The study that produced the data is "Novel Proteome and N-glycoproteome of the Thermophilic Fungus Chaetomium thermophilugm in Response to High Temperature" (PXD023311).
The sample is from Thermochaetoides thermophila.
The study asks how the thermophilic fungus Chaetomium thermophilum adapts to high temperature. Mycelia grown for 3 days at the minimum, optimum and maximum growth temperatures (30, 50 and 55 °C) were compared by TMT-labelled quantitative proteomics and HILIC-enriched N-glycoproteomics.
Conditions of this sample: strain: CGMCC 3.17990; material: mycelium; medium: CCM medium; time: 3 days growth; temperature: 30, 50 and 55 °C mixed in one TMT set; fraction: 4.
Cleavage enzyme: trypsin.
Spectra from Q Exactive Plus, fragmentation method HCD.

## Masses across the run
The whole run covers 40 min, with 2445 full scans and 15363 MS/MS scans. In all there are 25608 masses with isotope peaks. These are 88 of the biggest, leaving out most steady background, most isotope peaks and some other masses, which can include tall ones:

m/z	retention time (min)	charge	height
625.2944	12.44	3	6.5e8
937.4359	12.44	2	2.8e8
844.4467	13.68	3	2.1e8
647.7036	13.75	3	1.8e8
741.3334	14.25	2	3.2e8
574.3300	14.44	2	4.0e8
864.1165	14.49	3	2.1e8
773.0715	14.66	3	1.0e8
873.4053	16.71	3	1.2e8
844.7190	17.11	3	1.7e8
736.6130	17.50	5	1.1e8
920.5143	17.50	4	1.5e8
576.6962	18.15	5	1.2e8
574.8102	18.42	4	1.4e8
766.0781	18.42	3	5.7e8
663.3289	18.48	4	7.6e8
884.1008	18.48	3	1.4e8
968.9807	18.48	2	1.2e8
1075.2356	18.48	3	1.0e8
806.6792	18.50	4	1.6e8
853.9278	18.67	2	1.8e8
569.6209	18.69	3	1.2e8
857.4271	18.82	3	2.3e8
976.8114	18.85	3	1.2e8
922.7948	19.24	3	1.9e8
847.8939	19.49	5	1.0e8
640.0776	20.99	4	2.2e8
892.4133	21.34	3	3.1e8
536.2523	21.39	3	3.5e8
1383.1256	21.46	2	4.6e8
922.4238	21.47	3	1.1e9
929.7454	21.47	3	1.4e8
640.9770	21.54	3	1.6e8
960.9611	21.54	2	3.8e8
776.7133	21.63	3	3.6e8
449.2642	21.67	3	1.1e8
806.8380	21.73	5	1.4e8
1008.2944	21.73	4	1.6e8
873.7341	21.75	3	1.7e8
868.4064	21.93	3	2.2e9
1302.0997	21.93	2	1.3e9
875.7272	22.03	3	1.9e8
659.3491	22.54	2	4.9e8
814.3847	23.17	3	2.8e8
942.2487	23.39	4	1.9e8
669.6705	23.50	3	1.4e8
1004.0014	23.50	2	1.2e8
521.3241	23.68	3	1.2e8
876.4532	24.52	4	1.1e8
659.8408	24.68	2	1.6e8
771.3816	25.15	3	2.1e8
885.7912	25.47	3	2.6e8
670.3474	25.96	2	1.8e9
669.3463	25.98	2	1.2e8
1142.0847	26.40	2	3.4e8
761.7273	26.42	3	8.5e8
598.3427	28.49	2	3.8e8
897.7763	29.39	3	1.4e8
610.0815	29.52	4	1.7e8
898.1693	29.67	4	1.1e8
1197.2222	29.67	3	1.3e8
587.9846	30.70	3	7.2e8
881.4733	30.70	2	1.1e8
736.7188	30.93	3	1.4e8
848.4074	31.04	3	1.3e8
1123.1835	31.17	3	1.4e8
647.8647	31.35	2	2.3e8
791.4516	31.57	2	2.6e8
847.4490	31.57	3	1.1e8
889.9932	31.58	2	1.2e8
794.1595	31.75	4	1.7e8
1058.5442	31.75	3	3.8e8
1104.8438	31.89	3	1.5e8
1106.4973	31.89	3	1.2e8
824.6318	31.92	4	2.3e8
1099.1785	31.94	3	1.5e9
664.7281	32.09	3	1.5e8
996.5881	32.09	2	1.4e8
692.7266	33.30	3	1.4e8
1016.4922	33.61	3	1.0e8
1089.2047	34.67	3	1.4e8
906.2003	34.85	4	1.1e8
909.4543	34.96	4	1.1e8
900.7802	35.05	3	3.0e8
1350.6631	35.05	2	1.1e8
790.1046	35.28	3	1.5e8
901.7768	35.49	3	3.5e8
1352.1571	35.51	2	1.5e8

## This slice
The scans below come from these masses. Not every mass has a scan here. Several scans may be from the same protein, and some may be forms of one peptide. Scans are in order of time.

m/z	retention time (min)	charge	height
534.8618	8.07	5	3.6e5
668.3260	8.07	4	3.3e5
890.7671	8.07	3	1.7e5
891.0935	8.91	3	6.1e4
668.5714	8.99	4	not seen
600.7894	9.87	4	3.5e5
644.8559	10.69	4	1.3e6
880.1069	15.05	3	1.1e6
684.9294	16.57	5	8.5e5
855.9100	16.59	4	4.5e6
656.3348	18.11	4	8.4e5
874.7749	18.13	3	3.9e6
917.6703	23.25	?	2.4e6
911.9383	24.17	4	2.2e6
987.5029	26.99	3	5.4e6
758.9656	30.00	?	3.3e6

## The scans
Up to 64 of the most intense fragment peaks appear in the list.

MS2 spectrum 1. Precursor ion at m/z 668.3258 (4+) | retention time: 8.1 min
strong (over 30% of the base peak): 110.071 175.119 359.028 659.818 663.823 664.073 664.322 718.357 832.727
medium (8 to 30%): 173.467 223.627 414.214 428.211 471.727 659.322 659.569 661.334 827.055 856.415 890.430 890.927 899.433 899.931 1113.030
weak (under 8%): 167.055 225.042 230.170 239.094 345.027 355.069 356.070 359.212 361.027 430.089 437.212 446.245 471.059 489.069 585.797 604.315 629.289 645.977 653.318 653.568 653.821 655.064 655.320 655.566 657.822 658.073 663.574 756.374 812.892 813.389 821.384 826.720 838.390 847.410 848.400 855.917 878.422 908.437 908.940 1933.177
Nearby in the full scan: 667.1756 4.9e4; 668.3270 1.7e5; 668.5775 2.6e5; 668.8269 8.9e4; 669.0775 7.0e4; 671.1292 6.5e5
Ions assigned: 175.12: y1, 223.63: y3++, 437.21: y8++, 585.80: y11++, 908.44: y17++, 359.21: b1, 446.25: b2, 604.32: b4, 661.33: b5, 718.36: b6, 428.21: b7++, 471.73: b8++, 629.29: b11++, 855.92: b15++, 899.43: b16++, 1113.03: b21++, 832.73: b23+++, 812.89: y15-NH3++, 856.42: y16-NH3++, 899.93: y17-NH3++, 847.41: b15-NH3++, 890.43: b16-H2O++, 890.93: b16-NH3++, 663.82: p-H2O++++, 664.07: p-NH3++++, 110.07: imm H, 230.17: intact tag, 664.32: p-NH3++++ isotope, 813.39: y15-NH3++ isotope, 908.94: y17++ isotope
Likeliest peptide: (+229.16)-ESSAGGHSSNNSRPISPSAGDRDR - 0.99
Source protein: Putative GTP binding protein (CTHT_0001700, G0RZ49, Chaetomium thermophilum)

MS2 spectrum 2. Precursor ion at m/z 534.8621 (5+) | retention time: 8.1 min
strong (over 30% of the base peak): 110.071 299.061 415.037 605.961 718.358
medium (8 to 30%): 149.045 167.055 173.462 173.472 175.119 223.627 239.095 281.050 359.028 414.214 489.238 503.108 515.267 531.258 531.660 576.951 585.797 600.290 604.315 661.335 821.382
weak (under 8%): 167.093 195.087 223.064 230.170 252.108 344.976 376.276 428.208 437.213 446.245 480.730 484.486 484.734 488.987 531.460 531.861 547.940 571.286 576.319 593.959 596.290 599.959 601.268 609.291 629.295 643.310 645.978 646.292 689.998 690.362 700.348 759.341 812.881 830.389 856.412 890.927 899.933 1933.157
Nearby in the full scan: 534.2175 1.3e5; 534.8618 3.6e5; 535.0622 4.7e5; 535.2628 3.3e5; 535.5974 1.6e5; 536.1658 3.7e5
Same neutral mass as scan 1, in a different charge state and at about the same time. The peaks in common include scan 1's b4, b5, b6, b7++, y1, y3++, y8++ and y11++.
Ions assigned: 175.12: y1, 223.63: y3++, 437.21: y8++, 480.73: y9++, 585.80: y11++, 547.94: y15+++, 576.95: y16+++, 605.96: y17+++, 446.25: b2, 604.32: b4, 661.34: b5, 718.36: b6, 428.21: b7++, 599.96: b16+++, 600.29: y5-H2O, 601.27: y5-NH3, 759.34: y7-NH3, 856.41: y16-NH3++, 899.93: y17-NH3++, 515.27: b3-H2O, 700.35: b6-H2O, 890.93: b16-NH3++, 576.32: a4, 690.36: a6, 531.26: p-H2O^5, 531.46: p-NH3^5, 167.09: internal-GH-CO, 195.09: internal-GH, 252.11: internal-GGH, 110.07: imm H, 230.17: intact tag, 531.66: p-NH3^5 isotope, 531.86: p-NH3^5 2nd isotope
Likeliest peptide: (+229.16)-ESSAGGHSSNNSRPISPSAGDRDR - 0.99
Source protein: Putative GTP binding protein (CTHT_0001700, G0RZ49, Chaetomium thermophilum)

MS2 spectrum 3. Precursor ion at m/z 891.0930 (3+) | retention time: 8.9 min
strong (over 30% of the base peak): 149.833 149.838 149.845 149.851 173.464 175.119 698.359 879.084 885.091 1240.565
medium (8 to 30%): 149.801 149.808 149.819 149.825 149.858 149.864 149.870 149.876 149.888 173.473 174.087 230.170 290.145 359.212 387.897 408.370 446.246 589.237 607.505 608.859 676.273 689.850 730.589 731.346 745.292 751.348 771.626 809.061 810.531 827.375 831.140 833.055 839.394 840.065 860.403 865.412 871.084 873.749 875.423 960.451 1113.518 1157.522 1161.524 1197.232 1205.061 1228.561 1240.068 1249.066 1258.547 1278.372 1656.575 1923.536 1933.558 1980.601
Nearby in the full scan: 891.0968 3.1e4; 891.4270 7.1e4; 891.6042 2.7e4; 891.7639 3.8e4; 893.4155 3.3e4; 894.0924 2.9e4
Against scan 1, this peptide measures about 0.98 Da heavier. Shared peaks include scan 1's b1, b2 and y1. Moved by the same mass, divided by the ion's charge: that scan's b21++ to 1113.52.
Ions assigned: 175.12: y1, 290.15: y2, 960.45: y9, 865.41: y16++, 359.21: b1, 446.25: b2, 1258.55: b11, 751.35: b13++, 1113.52: b21++, 1249.07: b23++, 698.36: y13-H2O++, 1240.07: b23-H2O++, 1240.57: b23-NH3++, 885.09: p-H2O+++, 230.17: intact tag
Likeliest peptide: (+229.16)-ESSAGGHSSNN(+0.98)SRPISPSAGDRDR - 0.70; (+229.16)-ESSAGGHSSN(+0.98)NSRPISPSAGDRDR - 0.15
Source protein: Putative GTP binding protein (CTHT_0001700, G0RZ49, Chaetomium thermophilum)

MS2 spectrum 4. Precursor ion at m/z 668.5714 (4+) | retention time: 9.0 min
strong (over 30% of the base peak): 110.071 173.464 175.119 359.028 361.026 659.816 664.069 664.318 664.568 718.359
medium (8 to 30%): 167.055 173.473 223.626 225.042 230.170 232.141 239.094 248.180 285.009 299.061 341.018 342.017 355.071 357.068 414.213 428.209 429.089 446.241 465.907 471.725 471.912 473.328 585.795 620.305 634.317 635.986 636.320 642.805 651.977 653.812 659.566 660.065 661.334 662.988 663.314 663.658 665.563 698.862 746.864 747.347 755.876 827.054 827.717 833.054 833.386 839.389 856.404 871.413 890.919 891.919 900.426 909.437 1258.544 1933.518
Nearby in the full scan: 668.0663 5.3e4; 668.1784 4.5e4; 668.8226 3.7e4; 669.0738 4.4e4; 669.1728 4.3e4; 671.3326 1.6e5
Ions assigned: 175.12: y1, 223.63: y3++, 585.80: y11++, 471.91: y13+++, 651.98: y18+++, 446.24: b2, 661.33: b5, 718.36: b6, 428.21: b7++, 471.73: b8++, 1258.54: b11, 856.40: b15++, 833.05: b23+++, 698.86: y13-NH3++, 755.88: y14-H2O++, 900.43: y17-NH3++, 890.92: b16-H2O++, 664.07: p-H2O++++, 664.32: p-NH3++++, 110.07: imm H, 230.17: intact tag, 664.57: p-NH3++++ isotope, 833.39: b23+++ isotope
Likeliest peptide: (+229.16)-ESSAGGHSSNN(+0.98)SRPISPSAGDRDR - 0.45; (+229.16)-ESSAGGHSSN(+0.98)NSRPISPSAGDRDR - 0.30
Source protein: Putative GTP binding protein (CTHT_0001700, G0RZ49, Chaetomium thermophilum), if the peptide is right

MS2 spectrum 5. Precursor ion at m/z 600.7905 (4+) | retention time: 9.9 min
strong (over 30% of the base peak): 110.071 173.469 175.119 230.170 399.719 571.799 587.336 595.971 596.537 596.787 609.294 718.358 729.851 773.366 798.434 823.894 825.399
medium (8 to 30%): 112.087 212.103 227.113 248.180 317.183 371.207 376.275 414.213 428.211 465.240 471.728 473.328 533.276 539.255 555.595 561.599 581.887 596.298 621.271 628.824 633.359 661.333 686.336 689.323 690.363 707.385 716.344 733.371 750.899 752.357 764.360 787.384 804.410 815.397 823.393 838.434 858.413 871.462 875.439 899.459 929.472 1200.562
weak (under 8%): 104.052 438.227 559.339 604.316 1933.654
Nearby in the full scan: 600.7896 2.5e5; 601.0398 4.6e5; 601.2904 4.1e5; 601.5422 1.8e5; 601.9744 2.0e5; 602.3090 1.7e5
Against scan 1, the neutral mass is about 270.14 Da lighter. Shared peaks include scan 1's b4, b5, b6, b7++, b8++ and y1. Moved by the same mass, divided by the ion's charge: that scan's y17++ to 773.37 (y15++ here).
Ions assigned: 175.12: y1, 689.32: y7, 899.46: y9, 571.80: y11++, 628.82: y12++, 686.34: y13++, 729.85: y14++, 773.37: y15++, 561.60: y16+++, 533.28: b3, 604.32: b4, 661.33: b5, 718.36: b6, 428.21: b7++, 471.73: b8++, 764.36: y15-H2O++, 621.27: b11-NH3++, 690.36: a6, 596.54: p-NH3++++, 110.07: imm H, 112.09: imm R-NH3, 230.17: intact tag, 596.79: p-NH3++++ isotope
Likeliest peptide: (+229.16)-ESSAGGHSSN(+0.98)NSRPISPSAGDR - 0.65; (+229.16)-ESSAGGHSSNN(+0.98)SRPISPSAGDR - 0.35
Source protein: Putative GTP binding protein (CTHT_0001700, G0RZ49, Chaetomium thermophilum)

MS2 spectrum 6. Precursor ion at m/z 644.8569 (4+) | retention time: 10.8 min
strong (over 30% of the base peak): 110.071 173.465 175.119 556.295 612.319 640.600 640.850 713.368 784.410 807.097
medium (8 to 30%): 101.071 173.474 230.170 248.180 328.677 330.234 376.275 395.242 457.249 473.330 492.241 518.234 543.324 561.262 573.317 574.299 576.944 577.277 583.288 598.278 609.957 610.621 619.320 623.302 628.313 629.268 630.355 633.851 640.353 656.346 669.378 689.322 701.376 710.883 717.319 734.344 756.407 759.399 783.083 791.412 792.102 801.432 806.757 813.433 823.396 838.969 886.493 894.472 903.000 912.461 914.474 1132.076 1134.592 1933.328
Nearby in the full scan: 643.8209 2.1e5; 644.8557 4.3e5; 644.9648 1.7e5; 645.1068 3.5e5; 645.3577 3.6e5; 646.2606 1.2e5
Ions assigned: 175.12: y1, 395.24: y4++, 838.97: y10++, 903.00: y11++, 573.32: b4, 701.38: b5, 801.43: b11++, 894.47: b13++, 556.30: b4-NH3, 640.35: p-H2O++++, 640.60: p-NH3++++, 101.07: imm Q, 230.17: intact tag, 640.85: p-NH3++++ isotope
Likeliest peptide: (+229.16)-TGQGQAQEQSK(+229.16)GEEQK(+229.16)R - 0.90
Source protein: ABC1 atypical kinase-like domain-containing protein (CTHT_0067700, G0SGV4, Chaetomium thermophilum)

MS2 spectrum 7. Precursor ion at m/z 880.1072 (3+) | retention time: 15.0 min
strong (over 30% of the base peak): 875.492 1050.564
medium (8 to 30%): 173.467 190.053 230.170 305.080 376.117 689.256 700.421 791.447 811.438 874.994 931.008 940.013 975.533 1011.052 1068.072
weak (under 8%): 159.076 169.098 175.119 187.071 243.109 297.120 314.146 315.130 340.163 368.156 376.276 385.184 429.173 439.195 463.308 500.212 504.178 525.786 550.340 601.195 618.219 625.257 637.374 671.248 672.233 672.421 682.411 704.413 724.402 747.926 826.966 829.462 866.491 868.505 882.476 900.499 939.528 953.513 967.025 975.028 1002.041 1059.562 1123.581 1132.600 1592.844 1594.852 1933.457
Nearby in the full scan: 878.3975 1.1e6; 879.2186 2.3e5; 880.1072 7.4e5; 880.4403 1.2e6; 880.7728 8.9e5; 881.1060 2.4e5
Ions assigned: 376.28: y1, 463.31: y2, 550.34: y3, 637.37: y4, 724.40: y5, 811.44: y6, 882.48: y7, 953.51: y8, 1050.56: y9, 525.79: y9++, 704.41: y10++, 747.93: y11++, 791.45: y12++, 826.97: y13++, 875.49: y14++, 940.01: y15++, 975.53: y16++, 1011.05: y17++, 1068.07: y18++, 190.05: b1, 305.08: b2, 376.12: b3, 504.18: b4, 618.22: b5, 689.26: b6, 866.49: y14-H2O++, 931.01: y15-H2O++, 967.03: y16-NH3++, 1002.04: y17-H2O++, 1059.56: y18-NH3++, 1123.58: y19-NH3++, 601.20: b5-NH3, 625.26: b6-CH4SO, 671.25: b6-H2O, 672.23: b6-NH3, 159.08: internal-AS, 169.10: internal-PA, 187.07: internal-DA, 243.11: internal-QN, 314.15: internal-AQN, 315.13: internal-DAQ, 385.18: internal-AQNA, 429.17: internal-DAQN, 700.42: internal-PASSK(+229.16), 230.17: intact tag
Likeliest peptide: (+42.01)-M(+15.99)DAQNAAEPASSK(+229.16)PAASSSSSK(+229.16) - 0.99
Source protein: NAD-independent histone deacetylase-like protein (CTHT_0024130, G0S5A6, Chaetomium thermophilum)

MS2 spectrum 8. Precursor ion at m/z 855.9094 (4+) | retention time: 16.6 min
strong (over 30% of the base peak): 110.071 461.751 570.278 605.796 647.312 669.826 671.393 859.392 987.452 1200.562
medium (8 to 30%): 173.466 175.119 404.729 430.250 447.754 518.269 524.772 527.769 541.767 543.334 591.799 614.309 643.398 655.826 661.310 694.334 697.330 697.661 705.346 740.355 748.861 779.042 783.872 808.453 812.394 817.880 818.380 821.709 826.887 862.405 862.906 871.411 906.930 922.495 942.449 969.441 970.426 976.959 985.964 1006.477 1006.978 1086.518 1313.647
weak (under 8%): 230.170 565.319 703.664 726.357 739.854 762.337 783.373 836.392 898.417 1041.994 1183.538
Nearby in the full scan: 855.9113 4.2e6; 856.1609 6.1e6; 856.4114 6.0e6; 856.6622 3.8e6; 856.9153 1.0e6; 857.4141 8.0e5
Ions assigned: 175.12: y1, 518.27: y5, 647.31: y6, 762.34: y7, 859.39: y8, 987.45: y9, 1086.52: y10, 1200.56: y11, 1313.65: y12, 1006.48: y20++, 1041.99: y21++, 430.25: b2, 543.33: b3, 671.39: b4, 808.45: b5, 404.73: b5++, 922.50: b6, 461.75: b6++, 541.77: b7++, 570.28: b8++, 605.80: b9++, 669.83: b10++, 705.35: b11++, 748.86: b12++, 871.41: b15++, 906.93: b16++, 942.45: b17++, 985.96: b18++, 779.04: b21+++, 969.44: y9-H2O, 970.43: y9-NH3, 1183.54: y11-NH3, 661.31: b10-NH3++, 739.85: b12-H2O++, 783.37: b13-H2O++, 826.89: b14-H2O++, 862.41: b15-H2O++, 862.91: b15-NH3++, 898.42: b16-NH3++, 976.96: b18-H2O++, 643.40: a4, 110.07: imm H, 230.17: intact tag, 740.36: b12-H2O++ isotope, 783.87: b13-H2O++ isotope, 1006.98: y20++ isotope
Likeliest peptide: (+229.16)-EALQHNC(+57.02)GAQASSSAAASHINVQPDEGATNR - 0.99
Source protein: Uncharacterized protein (CTHT_0051550, G0SDF0, Chaetomium thermophilum)

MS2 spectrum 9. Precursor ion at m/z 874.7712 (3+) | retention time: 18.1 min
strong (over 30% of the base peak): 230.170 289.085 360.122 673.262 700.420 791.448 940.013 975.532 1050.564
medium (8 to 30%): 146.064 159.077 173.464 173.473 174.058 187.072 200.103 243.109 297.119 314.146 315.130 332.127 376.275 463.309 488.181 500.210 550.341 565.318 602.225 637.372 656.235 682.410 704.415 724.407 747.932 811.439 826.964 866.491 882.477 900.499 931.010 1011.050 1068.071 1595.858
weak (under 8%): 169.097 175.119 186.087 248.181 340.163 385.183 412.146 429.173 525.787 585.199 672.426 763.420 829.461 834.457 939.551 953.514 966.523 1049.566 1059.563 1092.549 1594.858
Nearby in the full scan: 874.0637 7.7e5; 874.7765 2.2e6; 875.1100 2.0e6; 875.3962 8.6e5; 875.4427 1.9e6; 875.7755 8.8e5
Relative to scan 7, the neutral mass is about 16.01 Da lighter. Recurring here: scan 7's y10++, y11++, y12++, y13++, y15++, y16++, y17++ and y18++. Moved by the same mass: scan 7's b4 to 488.18, b5 to 602.23, b6 to 673.26.
Ions assigned: 376.28: y1, 463.31: y2, 550.34: y3, 637.37: y4, 724.41: y5, 811.44: y6, 882.48: y7, 953.51: y8, 1050.56: y9, 525.79: y9++, 704.42: y10++, 747.93: y11++, 791.45: y12++, 826.96: y13++, 940.01: y15++, 975.53: y16++, 1011.05: y17++, 1068.07: y18++, 174.06: b1, 289.09: b2, 360.12: b3, 488.18: b4, 602.23: b5, 673.26: b6, 866.49: y14-H2O++, 931.01: y15-H2O++, 966.52: y16-H2O++, 1059.56: y18-NH3++, 585.20: b5-NH3, 656.24: b6-NH3, 146.06: a1, 332.13: a3, 159.08: internal-AS, 169.10: internal-PA, 186.09: internal-NA, 187.07: internal-DA, 200.10: internal-AQ, 243.11: internal-QN, 314.15: internal-AQN, 315.13: internal-DAQ, 385.18: internal-AQNA, 429.17: internal-DAQN, 700.42: internal-PASSK(+229.16), 230.17: intact tag
Likeliest peptide: (+42.01)-MDAQNAAEPASSK(+229.16)PAASSSSSK(+229.16) - 0.99
Source protein: NAD-independent histone deacetylase-like protein (CTHT_0024130, G0S5A6, Chaetomium thermophilum)

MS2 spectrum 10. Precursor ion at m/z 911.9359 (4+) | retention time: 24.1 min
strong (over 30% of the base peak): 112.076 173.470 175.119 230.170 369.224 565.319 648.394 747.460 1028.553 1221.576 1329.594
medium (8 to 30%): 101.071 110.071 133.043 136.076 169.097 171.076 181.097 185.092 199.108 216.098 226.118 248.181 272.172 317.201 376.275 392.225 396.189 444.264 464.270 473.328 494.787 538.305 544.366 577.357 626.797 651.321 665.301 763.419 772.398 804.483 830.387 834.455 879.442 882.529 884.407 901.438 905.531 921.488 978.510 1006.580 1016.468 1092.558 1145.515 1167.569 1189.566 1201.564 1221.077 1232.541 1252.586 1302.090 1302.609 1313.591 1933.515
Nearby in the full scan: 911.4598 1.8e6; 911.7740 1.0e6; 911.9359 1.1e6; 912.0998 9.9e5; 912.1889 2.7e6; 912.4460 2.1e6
Ions assigned: 175.12: y1, 272.17: y2, 369.22: y3, 772.40: y7, 901.44: y8, 1016.47: y9, 1145.52: y10, 1232.54: y11, 1329.59: y12, 665.30: y12++, 577.36: b3, 648.39: b4, 747.46: b5, 804.48: b6, 905.53: b7, 1006.58: b8, 884.41: y8-NH3, 101.07: imm Q, 230.17: intact tag
Likeliest peptide: (+229.16)-VFTAVGTTSTSSPSTSQSSSSVPSEDESTSQPPR - 0.90
Source protein: UDENN FLCN/SMCR8-type domain-containing protein (CTHT_0016230, G0S274, Chaetomium thermophilum)

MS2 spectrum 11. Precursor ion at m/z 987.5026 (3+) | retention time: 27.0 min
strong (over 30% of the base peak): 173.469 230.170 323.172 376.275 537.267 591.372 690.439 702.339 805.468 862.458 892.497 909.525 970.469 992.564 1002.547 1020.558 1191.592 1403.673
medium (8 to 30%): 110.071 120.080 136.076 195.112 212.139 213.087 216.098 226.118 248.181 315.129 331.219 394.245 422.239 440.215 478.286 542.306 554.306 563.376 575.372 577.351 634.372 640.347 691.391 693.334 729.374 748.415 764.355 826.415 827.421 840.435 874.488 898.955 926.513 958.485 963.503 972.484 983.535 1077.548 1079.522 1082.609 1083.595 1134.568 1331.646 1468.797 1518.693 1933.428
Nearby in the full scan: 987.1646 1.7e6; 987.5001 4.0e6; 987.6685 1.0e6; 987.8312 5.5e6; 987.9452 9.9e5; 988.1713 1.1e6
Ions assigned: 376.28: y1, 577.35: y4, 634.37: y5, 691.39: y6, 748.42: y7, 862.46: y9, 963.50: y10, 1077.55: y12, 1134.57: y13, 1191.59: y14, 1403.67: y16, 702.34: y16++, 1518.69: y17, 970.47: y21++, 331.22: b1, 478.29: b2, 591.37: b3, 690.44: b4, 805.47: b5, 892.50: b6, 1020.56: b7, 693.33: y16-H2O++, 874.49: b6-H2O, 1002.55: b7-H2O, 563.38: a3, 992.56: a7, 195.11: internal-PP, 213.09: internal-DP, 216.10: internal-SQ, 226.12: internal-QP, 323.17: internal-QPP, 422.24: internal-PPQV, 440.22: internal-PQVD, 537.27: internal-PPQVD, 120.08: imm F, 230.17: intact tag
Likeliest peptide: (+229.16)-TFIVDSQPPQVDPDGGGGTGGGGGGGSK(+229.16) picked at isotope +1 - 0.99
Source protein: Uncharacterized protein (CTHT_0066800, G0SGL9, Chaetomium thermophilum)

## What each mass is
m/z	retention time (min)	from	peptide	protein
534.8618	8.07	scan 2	(+229.16)-ESSAGGHSSNNSRPISPSAGDRDR	Putative GTP binding protein (G0RZ49)
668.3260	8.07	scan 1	(+229.16)-ESSAGGHSSNNSRPISPSAGDRDR	Putative GTP binding protein (G0RZ49)
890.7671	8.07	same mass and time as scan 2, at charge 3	(+229.16)-ESSAGGHSSNNSRPISPSAGDRDR	Putative GTP binding protein (G0RZ49)
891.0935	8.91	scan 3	(+229.16)-ESSAGGHSSNN(+0.98)SRPISPSAGDRDR (site uncertain)	Putative GTP binding protein (G0RZ49)
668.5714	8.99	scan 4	(+229.16)-ESSAGGHSSNN(+0.98)SRPISPSAGDRDR (only a guess)	Putative GTP binding protein (G0RZ49), if the peptide is right
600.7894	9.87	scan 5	(+229.16)-ESSAGGHSSN(+0.98)NSRPISPSAGDR (site uncertain)	Putative GTP binding protein (G0RZ49)
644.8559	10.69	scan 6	(+229.16)-TGQGQAQEQSK(+229.16)GEEQK(+229.16)R	ABC1 atypical kinase-like domain-containing protein (G0SGV4)
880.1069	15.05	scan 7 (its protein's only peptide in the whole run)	(+42.01)-M(+15.99)DAQNAAEPASSK(+229.16)PAASSSSSK(+229.16)	NAD-independent histone deacetylase-like protein (G0S5A6) (rests on one peptide)
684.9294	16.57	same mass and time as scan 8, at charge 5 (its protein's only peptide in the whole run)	(+229.16)-EALQHNC(+57.02)GAQASSSAAASHINVQPDEGATNR	Uncharacterized protein (G0SDF0) (rests on one peptide)
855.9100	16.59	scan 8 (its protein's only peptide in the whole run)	(+229.16)-EALQHNC(+57.02)GAQASSSAAASHINVQPDEGATNR	Uncharacterized protein (G0SDF0) (rests on one peptide)
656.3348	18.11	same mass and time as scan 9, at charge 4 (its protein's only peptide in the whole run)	(+42.01)-MDAQNAAEPASSK(+229.16)PAASSSSSK(+229.16)	NAD-independent histone deacetylase-like protein (G0S5A6) (rests on one peptide)
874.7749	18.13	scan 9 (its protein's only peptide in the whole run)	(+42.01)-MDAQNAAEPASSK(+229.16)PAASSSSSK(+229.16)	NAD-independent histone deacetylase-like protein (G0S5A6) (rests on one peptide)
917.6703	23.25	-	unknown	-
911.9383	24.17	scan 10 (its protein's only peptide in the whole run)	(+229.16)-VFTAVGTTSTSSPSTSQSSSSVPSEDESTSQPPR	UDENN FLCN/SMCR8-type domain-containing protein (G0S274) (rests on one peptide)
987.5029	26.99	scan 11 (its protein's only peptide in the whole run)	(+229.16)-TFIVDSQPPQVDPDGGGGTGGGGGGGSK(+229.16) picked at isotope +1	Uncharacterized protein (G0SGL9) (rests on one peptide)
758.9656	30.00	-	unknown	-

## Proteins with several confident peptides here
- Scans 1, 2, 3 and 5: 2 peptides of Putative GTP binding protein (CTHT_0001700, G0RZ49, Chaetomium thermophilum). These scans cover residues 306-329 of its 343 residues. Scan 4 may belong here too.